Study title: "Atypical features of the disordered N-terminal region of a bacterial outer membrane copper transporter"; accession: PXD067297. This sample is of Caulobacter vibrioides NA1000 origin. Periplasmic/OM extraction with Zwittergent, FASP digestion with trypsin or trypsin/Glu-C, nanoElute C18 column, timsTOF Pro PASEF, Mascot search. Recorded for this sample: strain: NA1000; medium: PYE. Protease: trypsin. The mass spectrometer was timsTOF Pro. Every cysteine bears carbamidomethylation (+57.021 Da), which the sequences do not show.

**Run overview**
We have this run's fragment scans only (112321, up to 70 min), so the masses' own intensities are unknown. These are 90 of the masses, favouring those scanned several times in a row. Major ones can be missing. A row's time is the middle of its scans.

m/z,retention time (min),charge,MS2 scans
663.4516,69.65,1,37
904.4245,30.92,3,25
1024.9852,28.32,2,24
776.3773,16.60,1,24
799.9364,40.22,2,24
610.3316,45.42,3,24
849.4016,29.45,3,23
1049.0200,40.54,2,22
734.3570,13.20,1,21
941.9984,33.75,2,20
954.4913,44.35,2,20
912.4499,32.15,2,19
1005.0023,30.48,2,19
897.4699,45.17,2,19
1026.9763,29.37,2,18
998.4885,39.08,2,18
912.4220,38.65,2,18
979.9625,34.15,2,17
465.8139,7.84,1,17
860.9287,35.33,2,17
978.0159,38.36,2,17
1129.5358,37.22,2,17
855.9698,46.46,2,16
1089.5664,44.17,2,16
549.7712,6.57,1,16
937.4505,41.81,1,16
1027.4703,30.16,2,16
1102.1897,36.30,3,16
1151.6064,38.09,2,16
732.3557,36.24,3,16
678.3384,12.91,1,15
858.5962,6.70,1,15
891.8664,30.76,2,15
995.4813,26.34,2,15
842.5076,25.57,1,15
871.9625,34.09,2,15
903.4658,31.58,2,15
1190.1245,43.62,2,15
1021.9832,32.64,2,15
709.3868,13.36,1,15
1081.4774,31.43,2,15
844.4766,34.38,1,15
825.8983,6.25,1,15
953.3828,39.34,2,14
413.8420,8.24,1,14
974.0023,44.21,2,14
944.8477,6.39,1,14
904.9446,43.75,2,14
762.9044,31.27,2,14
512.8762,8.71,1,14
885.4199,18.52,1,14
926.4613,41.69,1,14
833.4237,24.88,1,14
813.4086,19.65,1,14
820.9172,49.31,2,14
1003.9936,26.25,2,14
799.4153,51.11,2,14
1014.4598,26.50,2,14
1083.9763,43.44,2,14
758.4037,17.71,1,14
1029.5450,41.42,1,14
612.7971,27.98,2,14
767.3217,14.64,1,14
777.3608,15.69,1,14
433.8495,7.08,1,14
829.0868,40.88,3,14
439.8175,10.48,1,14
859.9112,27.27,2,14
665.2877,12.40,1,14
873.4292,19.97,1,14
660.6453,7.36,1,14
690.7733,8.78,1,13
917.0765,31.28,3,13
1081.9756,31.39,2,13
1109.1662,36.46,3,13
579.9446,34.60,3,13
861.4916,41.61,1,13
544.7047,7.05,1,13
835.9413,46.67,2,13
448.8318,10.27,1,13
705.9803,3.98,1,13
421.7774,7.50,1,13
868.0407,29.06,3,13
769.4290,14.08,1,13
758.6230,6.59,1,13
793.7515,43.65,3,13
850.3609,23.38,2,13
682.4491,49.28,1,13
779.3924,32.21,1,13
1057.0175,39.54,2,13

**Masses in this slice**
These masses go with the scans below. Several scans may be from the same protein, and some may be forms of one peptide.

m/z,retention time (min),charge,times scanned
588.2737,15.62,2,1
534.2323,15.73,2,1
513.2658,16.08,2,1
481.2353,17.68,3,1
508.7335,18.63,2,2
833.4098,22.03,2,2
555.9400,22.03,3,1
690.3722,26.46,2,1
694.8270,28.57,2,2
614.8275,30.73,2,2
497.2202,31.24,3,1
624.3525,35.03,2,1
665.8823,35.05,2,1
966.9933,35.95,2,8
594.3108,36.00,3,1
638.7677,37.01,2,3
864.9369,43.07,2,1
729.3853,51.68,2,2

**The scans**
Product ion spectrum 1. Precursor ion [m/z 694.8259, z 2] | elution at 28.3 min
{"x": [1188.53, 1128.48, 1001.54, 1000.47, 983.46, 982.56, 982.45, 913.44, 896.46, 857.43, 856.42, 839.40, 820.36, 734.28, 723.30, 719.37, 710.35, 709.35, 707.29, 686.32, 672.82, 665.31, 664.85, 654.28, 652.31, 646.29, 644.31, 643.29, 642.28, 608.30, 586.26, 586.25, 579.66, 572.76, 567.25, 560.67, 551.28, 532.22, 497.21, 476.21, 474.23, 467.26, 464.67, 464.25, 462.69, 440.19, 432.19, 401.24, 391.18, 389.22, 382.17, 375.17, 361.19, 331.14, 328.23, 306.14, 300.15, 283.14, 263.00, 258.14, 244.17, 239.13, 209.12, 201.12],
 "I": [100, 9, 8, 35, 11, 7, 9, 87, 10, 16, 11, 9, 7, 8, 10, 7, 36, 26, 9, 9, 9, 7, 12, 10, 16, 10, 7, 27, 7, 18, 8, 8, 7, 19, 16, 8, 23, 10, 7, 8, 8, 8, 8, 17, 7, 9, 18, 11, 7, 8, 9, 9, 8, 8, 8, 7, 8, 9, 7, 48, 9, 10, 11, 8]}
Labelled peaks:
244.17	y2
464.25	y4
551.28	y5
608.30	y6
709.35	y7
856.42	y8
913.44	y9
1000.47	y10
1188.53	y12
644.31	y13++
201.12	b2
258.14	b3
476.21	b5
839.40	y8-NH3
982.45	y10-H2O
983.46	y10-NH3
586.26	y12-NH3++
820.36	b9-H2O
686.32	p-NH3++
375.17	int. VGMS
Peptide call: TVGMSGFTGSGYPK
ID confidence: very high
Source protein: Succinyl-CoA:coenzyme A transferase (CCNA_03840, A0A0H3CG62)

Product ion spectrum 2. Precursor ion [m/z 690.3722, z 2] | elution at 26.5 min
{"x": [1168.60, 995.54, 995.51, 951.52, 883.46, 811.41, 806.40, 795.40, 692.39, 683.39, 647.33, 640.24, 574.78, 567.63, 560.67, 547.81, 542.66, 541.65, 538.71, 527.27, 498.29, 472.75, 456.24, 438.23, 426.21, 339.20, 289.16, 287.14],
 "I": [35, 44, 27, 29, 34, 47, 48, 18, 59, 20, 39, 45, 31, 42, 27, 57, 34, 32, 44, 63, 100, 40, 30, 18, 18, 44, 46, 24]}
Labelled peaks:
289.16	y3
426.21	y4
527.27	y5
811.41	y8
995.54	y10
547.81	y11++
498.29	b5
Peptide call: GDLVLAQVGTHGGR
ID confidence: very high
Source protein: Ribonuclease R (rnr, A0A0H3CAS2)

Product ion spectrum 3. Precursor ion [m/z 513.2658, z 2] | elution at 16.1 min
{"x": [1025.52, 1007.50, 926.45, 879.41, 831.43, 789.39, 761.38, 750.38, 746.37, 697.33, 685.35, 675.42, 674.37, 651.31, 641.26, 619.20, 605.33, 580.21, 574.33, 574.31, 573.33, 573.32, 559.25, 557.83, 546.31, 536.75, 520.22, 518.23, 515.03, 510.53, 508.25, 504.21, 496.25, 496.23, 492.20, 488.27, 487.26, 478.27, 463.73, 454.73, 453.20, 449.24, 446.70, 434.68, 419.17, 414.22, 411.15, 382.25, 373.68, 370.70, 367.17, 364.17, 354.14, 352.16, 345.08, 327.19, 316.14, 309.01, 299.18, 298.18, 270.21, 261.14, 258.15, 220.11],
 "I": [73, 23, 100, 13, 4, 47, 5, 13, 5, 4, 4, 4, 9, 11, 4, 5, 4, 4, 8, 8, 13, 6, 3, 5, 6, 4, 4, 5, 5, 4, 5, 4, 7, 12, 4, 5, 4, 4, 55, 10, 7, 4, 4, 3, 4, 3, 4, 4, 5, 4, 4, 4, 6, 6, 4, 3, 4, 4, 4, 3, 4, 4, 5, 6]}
Labelled peaks:
573.32	y5
674.37	y6
789.39	y7
926.45	y8
463.73	y8++
352.16	b3
750.38	b7
879.41	b8
454.73	y8-H2O++
1025.52	p
354.14	int. HDT
Peptide call: VHDTPSLEK
ID confidence: very high
Source protein: Ribonuclease R (rnr, A0A0H3CAS2)

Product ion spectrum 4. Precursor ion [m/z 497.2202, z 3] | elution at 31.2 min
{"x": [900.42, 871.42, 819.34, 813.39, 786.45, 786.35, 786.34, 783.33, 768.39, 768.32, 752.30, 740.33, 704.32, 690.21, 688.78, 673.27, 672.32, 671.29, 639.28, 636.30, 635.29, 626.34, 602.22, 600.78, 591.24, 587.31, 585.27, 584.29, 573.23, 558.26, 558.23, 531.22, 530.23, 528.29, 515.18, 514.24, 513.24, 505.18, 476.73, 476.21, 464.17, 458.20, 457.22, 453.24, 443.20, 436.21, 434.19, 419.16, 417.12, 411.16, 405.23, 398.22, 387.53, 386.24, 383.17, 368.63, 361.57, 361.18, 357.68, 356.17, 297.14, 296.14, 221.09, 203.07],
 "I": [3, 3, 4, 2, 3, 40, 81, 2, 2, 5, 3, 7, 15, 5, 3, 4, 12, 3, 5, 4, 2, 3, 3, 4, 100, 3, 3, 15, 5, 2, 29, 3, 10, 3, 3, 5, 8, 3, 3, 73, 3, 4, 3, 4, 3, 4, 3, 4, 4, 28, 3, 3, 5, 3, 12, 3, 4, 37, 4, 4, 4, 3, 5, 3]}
Labelled peaks:
361.18	y3
476.21	y4
591.24	y5
704.32	y6
819.34	y7
203.07	b2
411.16	b4
558.23	b5
786.34	b7
458.20	y4-H2O
573.23	y5-H2O
635.29	y11-H2O++
530.23	a5
296.14	int. SAH
398.22	int. HFL
417.12	int. DDEG
443.20	int. SAHF
513.24	int. HFLD
Peptide call: DSAHFLDLDDEGR
ID confidence: very high
Source protein: Zinc dependent phospholipase C/S1-P1 nuclease-family protein (CCNA_01183, A0A0H3C6P5)

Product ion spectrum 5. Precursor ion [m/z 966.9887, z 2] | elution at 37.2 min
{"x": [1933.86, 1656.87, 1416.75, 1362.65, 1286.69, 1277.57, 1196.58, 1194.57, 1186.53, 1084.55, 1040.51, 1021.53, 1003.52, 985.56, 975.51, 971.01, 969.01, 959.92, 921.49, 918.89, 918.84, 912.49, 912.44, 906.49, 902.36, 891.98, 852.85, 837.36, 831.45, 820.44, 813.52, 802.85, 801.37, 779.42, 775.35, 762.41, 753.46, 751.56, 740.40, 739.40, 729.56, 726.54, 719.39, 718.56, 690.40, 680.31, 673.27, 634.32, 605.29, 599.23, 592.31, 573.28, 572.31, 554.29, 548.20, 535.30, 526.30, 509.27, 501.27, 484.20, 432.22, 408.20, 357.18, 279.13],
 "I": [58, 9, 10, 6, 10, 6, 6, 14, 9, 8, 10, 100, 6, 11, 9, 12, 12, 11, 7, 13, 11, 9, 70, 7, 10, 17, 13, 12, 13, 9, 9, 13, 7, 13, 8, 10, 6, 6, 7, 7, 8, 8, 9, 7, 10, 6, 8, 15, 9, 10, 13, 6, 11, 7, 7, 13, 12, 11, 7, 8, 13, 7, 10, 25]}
Labelled peaks:
279.13	y2
912.44	y8
1040.51	y9
1194.57	y11
1362.65	y13
739.40	b8
1021.53	b11
1003.52	b11-H2O
634.32	int. PPPDNL
Peptide call: TTTPVAPAPGQPPPDNLPY
ID confidence: moderate
Source protein: Multimodular transpeptidase-transglycosylase PbpC (pbpC, A0A0H3CES2), if the peptide is right

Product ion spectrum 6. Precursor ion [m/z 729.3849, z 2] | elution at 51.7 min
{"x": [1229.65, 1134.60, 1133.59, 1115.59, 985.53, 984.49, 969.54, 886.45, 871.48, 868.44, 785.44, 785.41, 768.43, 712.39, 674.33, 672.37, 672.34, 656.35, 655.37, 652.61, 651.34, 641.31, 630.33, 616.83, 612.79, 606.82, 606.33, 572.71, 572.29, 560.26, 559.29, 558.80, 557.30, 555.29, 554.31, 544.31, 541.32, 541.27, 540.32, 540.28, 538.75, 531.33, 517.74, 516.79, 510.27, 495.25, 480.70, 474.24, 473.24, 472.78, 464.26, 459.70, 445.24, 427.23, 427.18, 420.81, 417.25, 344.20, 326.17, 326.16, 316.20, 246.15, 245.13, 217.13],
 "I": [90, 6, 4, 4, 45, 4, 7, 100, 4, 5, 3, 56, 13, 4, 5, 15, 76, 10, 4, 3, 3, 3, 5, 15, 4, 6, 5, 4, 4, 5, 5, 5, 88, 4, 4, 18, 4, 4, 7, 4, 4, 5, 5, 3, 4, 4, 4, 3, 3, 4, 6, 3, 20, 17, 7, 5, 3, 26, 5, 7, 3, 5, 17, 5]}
Labelled peaks:
246.15	y2
557.30	y5
672.34	y6
785.41	y7
886.45	y8
985.53	y9
1229.65	y11
326.17	b3
473.24	b4
540.28	y5-NH3
868.44	y8-H2O
1115.59	y10-NH3
606.33	y11-H2O++
606.82	y11-NH3++
768.43	b7-H2O
445.24	a4
344.20	int. PFV
427.18	int. DPVD
Peptide call: DLPFVTIDPVDAR
ID confidence: very high
Source protein: Ribonuclease R (rnr, A0A0H3CAS2)

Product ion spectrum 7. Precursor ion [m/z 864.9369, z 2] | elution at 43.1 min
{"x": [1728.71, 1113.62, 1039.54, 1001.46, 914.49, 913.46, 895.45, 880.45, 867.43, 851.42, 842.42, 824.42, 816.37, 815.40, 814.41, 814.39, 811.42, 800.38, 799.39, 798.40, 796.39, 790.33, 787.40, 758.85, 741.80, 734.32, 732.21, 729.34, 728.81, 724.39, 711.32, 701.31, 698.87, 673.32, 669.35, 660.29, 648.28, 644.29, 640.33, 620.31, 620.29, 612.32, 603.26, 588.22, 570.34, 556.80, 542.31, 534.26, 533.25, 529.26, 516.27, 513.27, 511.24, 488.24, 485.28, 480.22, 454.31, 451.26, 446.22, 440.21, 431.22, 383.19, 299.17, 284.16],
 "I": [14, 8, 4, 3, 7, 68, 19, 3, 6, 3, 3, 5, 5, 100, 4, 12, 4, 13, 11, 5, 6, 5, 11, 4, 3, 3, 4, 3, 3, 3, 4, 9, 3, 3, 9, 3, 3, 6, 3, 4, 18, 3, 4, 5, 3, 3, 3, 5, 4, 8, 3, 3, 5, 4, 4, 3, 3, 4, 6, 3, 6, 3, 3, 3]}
Labelled peaks:
446.22	y4
533.25	y5
620.29	y6
529.26	b6
644.29	b7
701.31	b8
814.39	b9
913.46	b10
603.26	y6-NH3
798.40	y8-H2O
799.39	y8-NH3
383.19	b4-H2O
440.21	b5-H2O
511.24	b6-H2O
796.39	b9-H2O
895.45	b10-H2O
284.16	int. PVS
Peptide call: LADTGADGLVPVSSLGQE
ID confidence: high
Source protein: Ribonuclease R (rnr, A0A0H3CAS2)

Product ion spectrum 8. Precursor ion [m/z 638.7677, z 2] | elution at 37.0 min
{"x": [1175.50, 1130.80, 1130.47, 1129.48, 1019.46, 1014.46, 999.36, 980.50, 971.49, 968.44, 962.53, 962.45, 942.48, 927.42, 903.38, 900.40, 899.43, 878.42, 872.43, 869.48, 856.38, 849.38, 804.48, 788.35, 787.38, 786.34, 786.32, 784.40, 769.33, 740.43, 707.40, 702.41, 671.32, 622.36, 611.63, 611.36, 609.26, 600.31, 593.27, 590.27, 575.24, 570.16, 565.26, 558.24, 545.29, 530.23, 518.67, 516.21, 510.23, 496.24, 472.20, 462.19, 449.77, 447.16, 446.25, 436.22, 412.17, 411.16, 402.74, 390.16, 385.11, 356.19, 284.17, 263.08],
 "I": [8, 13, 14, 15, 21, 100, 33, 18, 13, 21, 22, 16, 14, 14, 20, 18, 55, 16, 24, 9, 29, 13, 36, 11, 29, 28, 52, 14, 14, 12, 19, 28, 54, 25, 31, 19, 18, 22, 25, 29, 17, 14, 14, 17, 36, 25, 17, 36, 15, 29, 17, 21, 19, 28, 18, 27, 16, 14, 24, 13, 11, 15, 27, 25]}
Against scan 4, the neutral mass is about 213.12 Da lighter. The peaks in common include scan 4's b4, b5 and b7. Shifted by that mass: that scan's y4 to 263.08 (y2 here).
Labelled peaks:
263.08	y2
411.16	b4
558.24	b5
671.32	b6
786.34	b7
899.43	b8
1014.46	b9
1129.48	b10
530.23	a5
Peptide call: DSAHFLDLDDE
ID confidence: very high
Source protein: Zinc dependent phospholipase C/S1-P1 nuclease-family protein (CCNA_01183, A0A0H3C6P5)

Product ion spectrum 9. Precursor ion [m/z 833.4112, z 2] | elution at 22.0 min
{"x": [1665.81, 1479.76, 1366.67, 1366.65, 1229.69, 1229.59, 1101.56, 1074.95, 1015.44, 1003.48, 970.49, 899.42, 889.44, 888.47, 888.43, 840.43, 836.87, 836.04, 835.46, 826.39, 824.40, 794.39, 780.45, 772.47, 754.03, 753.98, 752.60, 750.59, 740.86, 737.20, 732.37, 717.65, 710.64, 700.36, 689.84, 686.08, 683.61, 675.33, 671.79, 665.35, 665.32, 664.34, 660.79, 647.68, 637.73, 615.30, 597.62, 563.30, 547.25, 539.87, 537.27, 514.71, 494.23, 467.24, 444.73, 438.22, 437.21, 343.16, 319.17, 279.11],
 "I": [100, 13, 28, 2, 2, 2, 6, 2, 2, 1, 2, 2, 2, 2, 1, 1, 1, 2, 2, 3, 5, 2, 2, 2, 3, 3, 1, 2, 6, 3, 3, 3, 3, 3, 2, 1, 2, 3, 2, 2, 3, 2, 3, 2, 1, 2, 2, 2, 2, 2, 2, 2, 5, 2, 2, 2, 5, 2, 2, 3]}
Labelled peaks:
319.17	y3
563.30	y5
700.36	y6
888.43	y8
1101.56	y10
1229.59	y12
615.30	y12++
1366.67	y13
1479.76	y14
437.21	b4
494.23	b5
664.34	b7
675.33	y13-NH3++
547.25	b6-H2O
665.32	b13-H2O++
824.40	p-H2O++
1665.81	p
Peptide call: ADIHGAVNSTHLMGSR
ID confidence: very high
Source protein: Succinyl-CoA:coenzyme A transferase (CCNA_03840, A0A0H3CG62)

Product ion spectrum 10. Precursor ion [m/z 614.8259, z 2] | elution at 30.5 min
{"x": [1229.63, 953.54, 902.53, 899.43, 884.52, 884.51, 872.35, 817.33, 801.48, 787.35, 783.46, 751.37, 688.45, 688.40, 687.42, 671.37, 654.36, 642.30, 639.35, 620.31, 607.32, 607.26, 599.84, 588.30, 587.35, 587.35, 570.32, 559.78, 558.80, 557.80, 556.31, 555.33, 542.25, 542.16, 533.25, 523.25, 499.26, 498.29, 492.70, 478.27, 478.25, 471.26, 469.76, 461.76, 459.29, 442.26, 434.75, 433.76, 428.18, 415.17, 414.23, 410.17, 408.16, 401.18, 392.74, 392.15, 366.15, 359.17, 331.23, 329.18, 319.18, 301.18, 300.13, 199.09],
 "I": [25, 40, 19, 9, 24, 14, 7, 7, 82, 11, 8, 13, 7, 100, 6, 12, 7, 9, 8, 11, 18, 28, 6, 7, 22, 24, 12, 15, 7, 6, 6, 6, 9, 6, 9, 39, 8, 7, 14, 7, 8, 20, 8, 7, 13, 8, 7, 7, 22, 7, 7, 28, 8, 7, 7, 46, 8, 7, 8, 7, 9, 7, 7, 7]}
Labelled peaks:
331.23	y3
459.29	y4
587.35	y5
688.40	y6
801.48	y7
902.53	y8
428.18	b5
642.30	b7
442.26	y4-NH3
570.32	y5-NH3
671.37	y6-NH3
884.52	y8-H2O
410.17	b5-H2O
523.25	b6-H2O
Peptide call: [-17.0265]-QGASTLTQQLAK
ID confidence: very high
Source protein: Multimodular transpeptidase-transglycosylase PbpC (pbpC, A0A0H3CES2)

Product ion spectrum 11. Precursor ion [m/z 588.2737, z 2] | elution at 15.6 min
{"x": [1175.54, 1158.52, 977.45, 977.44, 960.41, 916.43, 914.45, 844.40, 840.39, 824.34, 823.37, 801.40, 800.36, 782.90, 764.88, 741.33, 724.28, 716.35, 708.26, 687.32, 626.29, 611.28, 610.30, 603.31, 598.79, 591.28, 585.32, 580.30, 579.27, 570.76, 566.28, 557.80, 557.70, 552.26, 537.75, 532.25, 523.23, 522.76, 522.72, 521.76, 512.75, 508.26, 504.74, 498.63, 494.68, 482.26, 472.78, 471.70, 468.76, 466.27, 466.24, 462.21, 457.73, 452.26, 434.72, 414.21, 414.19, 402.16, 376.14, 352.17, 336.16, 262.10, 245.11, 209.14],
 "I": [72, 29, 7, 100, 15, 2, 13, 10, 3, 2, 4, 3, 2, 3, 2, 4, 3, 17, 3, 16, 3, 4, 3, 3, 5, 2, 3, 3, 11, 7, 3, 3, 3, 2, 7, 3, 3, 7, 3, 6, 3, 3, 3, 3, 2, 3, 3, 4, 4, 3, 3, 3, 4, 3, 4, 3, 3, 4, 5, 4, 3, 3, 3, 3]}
Labelled peaks:
262.10	y2
376.14	y3
626.29	y5
741.33	y6
840.39	y7
977.44	y8
537.75	y9++
336.16	b3
687.32	b6
914.45	b8
457.73	b8++
521.76	b9++
724.28	y6-NH3
823.37	y7-NH3
960.41	y8-NH3
532.25	b5-H2O
512.75	b9-H2O++
579.27	p-H2O++
1175.54	p
Peptide call: TPHVDHINQD
ID confidence: very high
Source protein: Succinyl-CoA:coenzyme A transferase (CCNA_03840, A0A0H3CG62)

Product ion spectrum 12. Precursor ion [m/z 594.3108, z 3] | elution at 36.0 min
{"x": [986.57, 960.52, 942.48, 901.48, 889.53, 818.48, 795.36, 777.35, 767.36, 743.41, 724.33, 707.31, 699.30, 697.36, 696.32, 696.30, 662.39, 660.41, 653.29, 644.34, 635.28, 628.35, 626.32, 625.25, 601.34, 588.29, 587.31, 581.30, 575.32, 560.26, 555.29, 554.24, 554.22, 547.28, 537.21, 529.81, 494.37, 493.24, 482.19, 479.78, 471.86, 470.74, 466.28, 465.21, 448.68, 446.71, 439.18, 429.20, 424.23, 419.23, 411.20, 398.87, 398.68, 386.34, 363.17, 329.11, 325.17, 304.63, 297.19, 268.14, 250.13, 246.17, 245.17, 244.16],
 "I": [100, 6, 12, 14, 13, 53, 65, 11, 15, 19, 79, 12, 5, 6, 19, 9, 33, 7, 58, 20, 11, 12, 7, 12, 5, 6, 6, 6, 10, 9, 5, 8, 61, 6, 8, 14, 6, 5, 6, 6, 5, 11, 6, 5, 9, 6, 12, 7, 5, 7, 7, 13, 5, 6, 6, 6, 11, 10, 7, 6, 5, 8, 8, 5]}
Labelled peaks:
244.16	y2
662.39	y6
818.48	y8
986.57	y10
554.22	b5
653.29	b6
724.33	b7
795.36	b8
446.71	b9++
635.28	b6-H2O
777.35	b8-H2O
419.23	int. VTFA
Peptide call: SHDVDVAAPAGVTFAVPK
ID confidence: high
Source protein: Large ribosomal subunit protein uL6 (rplF, B8H4E9)

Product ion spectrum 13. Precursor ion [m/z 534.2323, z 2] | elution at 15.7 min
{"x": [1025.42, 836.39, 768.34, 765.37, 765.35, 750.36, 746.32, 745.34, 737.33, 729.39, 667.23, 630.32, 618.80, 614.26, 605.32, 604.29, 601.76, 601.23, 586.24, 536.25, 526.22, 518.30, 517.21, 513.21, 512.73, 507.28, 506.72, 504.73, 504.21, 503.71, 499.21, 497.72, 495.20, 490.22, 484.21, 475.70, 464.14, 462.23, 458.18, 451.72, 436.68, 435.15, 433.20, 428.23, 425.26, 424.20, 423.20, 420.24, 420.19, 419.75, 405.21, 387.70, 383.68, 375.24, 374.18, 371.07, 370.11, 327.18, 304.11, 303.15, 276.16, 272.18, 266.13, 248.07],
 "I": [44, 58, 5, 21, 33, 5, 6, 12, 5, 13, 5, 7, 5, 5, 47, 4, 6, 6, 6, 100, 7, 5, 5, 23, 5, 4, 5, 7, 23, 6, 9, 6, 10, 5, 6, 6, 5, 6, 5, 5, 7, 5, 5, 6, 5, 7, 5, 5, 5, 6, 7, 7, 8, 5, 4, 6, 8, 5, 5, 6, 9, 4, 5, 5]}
Labelled peaks:
276.16	y2
405.21	y3
518.30	y4
605.32	y5
765.35	y6
836.39	y7
374.18	y6-H2O++
Peptide call: ACACSIETR
ID confidence: very high
Source protein: Zinc dependent phospholipase C/S1-P1 nuclease-family protein (CCNA_01183, A0A0H3C6P5)

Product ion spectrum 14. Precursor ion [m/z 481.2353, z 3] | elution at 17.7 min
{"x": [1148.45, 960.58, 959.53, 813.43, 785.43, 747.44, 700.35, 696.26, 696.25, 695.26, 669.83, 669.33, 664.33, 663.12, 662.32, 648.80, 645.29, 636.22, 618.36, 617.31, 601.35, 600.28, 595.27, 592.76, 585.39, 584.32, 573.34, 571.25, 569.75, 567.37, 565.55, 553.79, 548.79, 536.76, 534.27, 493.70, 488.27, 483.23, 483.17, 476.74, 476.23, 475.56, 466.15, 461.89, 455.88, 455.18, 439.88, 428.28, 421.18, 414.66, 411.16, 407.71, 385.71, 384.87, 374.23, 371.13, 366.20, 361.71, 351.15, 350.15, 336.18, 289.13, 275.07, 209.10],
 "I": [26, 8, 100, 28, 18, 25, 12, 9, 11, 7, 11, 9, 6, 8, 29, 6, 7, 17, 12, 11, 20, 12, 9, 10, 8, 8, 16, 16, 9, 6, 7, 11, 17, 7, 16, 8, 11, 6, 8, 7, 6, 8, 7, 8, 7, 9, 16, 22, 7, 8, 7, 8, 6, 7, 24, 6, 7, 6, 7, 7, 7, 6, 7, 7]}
Labelled peaks:
428.28	y4
747.44	y6
374.23	y6++
959.53	y8
548.79	y9++
366.20	y9+++
584.32	y10++
664.33	y11++
483.17	b4
695.26	b6
567.37	y5-NH3
466.15	b4-NH3
455.18	a4
475.56	p-NH3+++
Peptide call: NCAHPDYRPALK
ID confidence: very high
Source protein: Succinyl-CoA:coenzyme A transferase (CCNA_03840, A0A0H3CG62)

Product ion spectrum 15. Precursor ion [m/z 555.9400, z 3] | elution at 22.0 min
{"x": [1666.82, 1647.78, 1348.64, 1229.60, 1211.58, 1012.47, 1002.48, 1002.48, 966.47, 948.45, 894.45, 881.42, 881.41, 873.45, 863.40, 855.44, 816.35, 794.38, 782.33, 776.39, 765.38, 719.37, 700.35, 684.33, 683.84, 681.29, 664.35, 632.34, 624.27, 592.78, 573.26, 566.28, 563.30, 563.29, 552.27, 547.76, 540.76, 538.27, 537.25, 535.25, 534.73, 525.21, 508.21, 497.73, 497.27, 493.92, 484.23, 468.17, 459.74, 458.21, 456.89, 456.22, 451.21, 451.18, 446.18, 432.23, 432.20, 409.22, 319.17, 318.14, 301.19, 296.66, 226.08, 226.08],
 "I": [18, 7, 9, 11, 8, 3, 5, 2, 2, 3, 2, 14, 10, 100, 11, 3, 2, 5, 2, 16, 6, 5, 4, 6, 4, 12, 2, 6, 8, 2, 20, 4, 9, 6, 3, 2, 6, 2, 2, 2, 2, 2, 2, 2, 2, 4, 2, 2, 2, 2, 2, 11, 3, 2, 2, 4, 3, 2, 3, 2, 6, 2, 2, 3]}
Same neutral mass as scan 9, in a different charge state and at about the same time. Shared peaks include scan 9's b7, y3, y5, y6 and y12.
Labelled peaks:
319.17	y3
563.30	y5
700.35	y6
1002.48	y9
1229.60	y12
683.84	y13++
456.22	y13+++
493.92	y14+++
664.35	b7
966.47	b10
552.27	b11++
432.20	y4-H2O
1211.58	y12-H2O
1348.64	y13-H2O
948.45	b10-H2O
Peptide call: ADIHGAVNSTHLMGSR
ID confidence: high
Source protein: Succinyl-CoA:coenzyme A transferase (CCNA_03840, A0A0H3CG62)

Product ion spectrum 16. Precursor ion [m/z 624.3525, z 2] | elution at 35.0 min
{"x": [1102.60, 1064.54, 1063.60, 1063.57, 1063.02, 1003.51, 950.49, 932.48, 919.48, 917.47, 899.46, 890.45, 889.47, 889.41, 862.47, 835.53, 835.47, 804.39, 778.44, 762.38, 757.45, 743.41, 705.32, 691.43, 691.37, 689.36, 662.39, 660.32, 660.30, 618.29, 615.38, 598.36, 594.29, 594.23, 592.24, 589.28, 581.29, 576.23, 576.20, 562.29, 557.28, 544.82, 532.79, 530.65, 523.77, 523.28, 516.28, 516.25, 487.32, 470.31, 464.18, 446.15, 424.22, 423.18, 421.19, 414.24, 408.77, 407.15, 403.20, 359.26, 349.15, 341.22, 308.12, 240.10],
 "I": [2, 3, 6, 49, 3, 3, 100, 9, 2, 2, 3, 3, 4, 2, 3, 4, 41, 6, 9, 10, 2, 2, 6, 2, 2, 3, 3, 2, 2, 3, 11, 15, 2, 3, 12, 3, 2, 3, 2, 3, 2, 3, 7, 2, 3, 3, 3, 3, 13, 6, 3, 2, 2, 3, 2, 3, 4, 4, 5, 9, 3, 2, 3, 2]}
Labelled peaks:
359.26	y3
487.32	y4
615.38	y5
778.44	y6
835.47	y7
950.49	y8
1063.57	y9
598.36	y5-NH3
932.48	y8-H2O
523.28	y9-H2O++
523.77	y9-NH3++
341.22	int. QLV
464.18	int. DGYQ
Peptide call: AIIDGYQQLVK
ID confidence: very high
Source protein: Zinc dependent phospholipase C/S1-P1 nuclease-family protein (CCNA_01183, A0A0H3C6P5)

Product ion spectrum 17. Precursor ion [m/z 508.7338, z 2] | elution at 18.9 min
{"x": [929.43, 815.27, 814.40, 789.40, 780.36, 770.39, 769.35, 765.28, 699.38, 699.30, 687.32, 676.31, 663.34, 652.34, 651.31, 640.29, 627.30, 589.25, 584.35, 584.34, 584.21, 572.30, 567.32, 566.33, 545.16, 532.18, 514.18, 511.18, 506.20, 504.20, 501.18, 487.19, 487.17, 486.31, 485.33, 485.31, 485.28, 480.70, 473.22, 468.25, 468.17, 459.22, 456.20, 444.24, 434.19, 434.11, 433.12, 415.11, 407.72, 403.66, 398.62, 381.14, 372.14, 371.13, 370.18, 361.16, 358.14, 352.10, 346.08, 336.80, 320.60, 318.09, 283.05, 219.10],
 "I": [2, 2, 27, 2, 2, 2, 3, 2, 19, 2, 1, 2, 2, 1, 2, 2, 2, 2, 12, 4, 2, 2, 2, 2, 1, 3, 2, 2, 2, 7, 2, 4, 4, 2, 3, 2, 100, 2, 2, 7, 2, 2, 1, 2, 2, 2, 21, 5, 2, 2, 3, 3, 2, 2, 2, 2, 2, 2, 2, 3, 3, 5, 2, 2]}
Labelled peaks:
485.28	y4
584.35	y5
699.38	y6
814.40	y7
929.43	y8
318.09	b3
433.12	b4
532.18	b5
468.25	y4-NH3
567.32	y5-NH3
415.11	b4-H2O
514.18	b5-H2O
Peptide call: SDDDVPNVR
ID confidence: very high
Source protein: Ribonuclease R (rnr, A0A0H3CAS2)

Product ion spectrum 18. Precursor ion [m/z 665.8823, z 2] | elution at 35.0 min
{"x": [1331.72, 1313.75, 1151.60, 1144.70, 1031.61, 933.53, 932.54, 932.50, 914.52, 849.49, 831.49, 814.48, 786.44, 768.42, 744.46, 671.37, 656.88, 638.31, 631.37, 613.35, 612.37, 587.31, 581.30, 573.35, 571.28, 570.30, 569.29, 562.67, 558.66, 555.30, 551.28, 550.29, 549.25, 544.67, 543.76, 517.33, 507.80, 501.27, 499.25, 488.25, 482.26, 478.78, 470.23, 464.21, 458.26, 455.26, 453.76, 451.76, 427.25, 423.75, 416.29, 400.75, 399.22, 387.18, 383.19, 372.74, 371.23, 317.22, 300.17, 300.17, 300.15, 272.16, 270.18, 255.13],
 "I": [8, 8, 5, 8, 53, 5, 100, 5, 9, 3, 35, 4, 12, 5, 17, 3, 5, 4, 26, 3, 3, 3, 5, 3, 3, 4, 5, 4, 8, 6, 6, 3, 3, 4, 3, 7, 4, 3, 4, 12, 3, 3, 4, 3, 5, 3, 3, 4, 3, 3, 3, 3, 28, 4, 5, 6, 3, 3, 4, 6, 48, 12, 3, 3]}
Labelled peaks:
317.22	y3
416.29	y4
517.33	y5
631.37	y6
744.46	y7
372.74	y7++
831.49	y8
932.54	y9
1031.61	y10
1144.70	y11
300.15	b3
399.22	b4
587.31	b6
914.52	y9-H2O
458.26	y9-NH3++
507.80	y10-NH3++
482.26	b5-H2O
569.29	b6-H2O
272.16	a3
656.88	p-H2O++
Peptide call: DALVTSINTVAVK
ID confidence: very high
Source protein: Multimodular transpeptidase-transglycosylase PbpC (pbpC, A0A0H3CES2)

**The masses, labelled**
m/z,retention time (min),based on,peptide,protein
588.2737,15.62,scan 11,TPHVDHINQD,Succinyl-CoA:coenzyme A transferase (A0A0H3CG62)
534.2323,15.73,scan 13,ACACSIETR,Zinc dependent phospholipase C/S1-P1 nuclease-family protein (A0A0H3C6P5)
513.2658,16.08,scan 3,VHDTPSLEK,rnr
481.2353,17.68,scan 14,NCAHPDYRPALK,Succinyl-CoA:coenzyme A transferase (A0A0H3CG62)
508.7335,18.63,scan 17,SDDDVPNVR,rnr
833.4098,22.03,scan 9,ADIHGAVNSTHLMGSR,Succinyl-CoA:coenzyme A transferase (A0A0H3CG62)
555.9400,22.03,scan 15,ADIHGAVNSTHLMGSR,Succinyl-CoA:coenzyme A transferase (A0A0H3CG62)
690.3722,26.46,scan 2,GDLVLAQVGTHGGR,rnr
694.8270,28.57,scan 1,TVGMSGFTGSGYPK,Succinyl-CoA:coenzyme A transferase (A0A0H3CG62)
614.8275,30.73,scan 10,[-17.0265]-QGASTLTQQLAK,pbpC
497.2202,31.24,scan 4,DSAHFLDLDDEGR,Zinc dependent phospholipase C/S1-P1 nuclease-family protein (A0A0H3C6P5)
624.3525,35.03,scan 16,AIIDGYQQLVK,Zinc dependent phospholipase C/S1-P1 nuclease-family protein (A0A0H3C6P5)
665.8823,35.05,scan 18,DALVTSINTVAVK,pbpC
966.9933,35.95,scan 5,TTTPVAPAPGQPPPDNLPY (uncertain),"pbpC, if the peptide is right"
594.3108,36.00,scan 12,SHDVDVAAPAGVTFAVPK,rplF
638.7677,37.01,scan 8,DSAHFLDLDDE,Zinc dependent phospholipase C/S1-P1 nuclease-family protein (A0A0H3C6P5)
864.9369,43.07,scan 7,LADTGADGLVPVSSLGQE,rnr
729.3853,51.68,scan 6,DLPFVTIDPVDAR,rnr

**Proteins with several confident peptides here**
- Scans 1, 9, 11, 14 and 15: 4 peptides of Succinyl-CoA:coenzyme A transferase (CCNA_03840, A0A0H3CG62). These scans cover residues 40-53, 376-391, 429-438 and 466-477 of its 514 residues.
- Scans 2, 3, 6, 7 and 17: 5 peptides of Ribonuclease R (rnr, A0A0H3CAS2). These scans cover residues 104-112, 195-208, 267-279, 489-497 and 659-676 of its 760 residues.
- Scans 4, 8, 13 and 16: 4 peptides of Zinc dependent phospholipase C/S1-P1 nuclease-family protein (CCNA_01183, A0A0H3C6P5). These scans cover residues 81-93, 132-142 and 246-254 of its 342 residues.
- Scans 10 and 18: 2 peptides of Multimodular transpeptidase-transglycosylase PbpC (pbpC, A0A0H3CES2). These scans cover residues 201-212 and 487-499 of its 733 residues. Scan 5 may belong here too.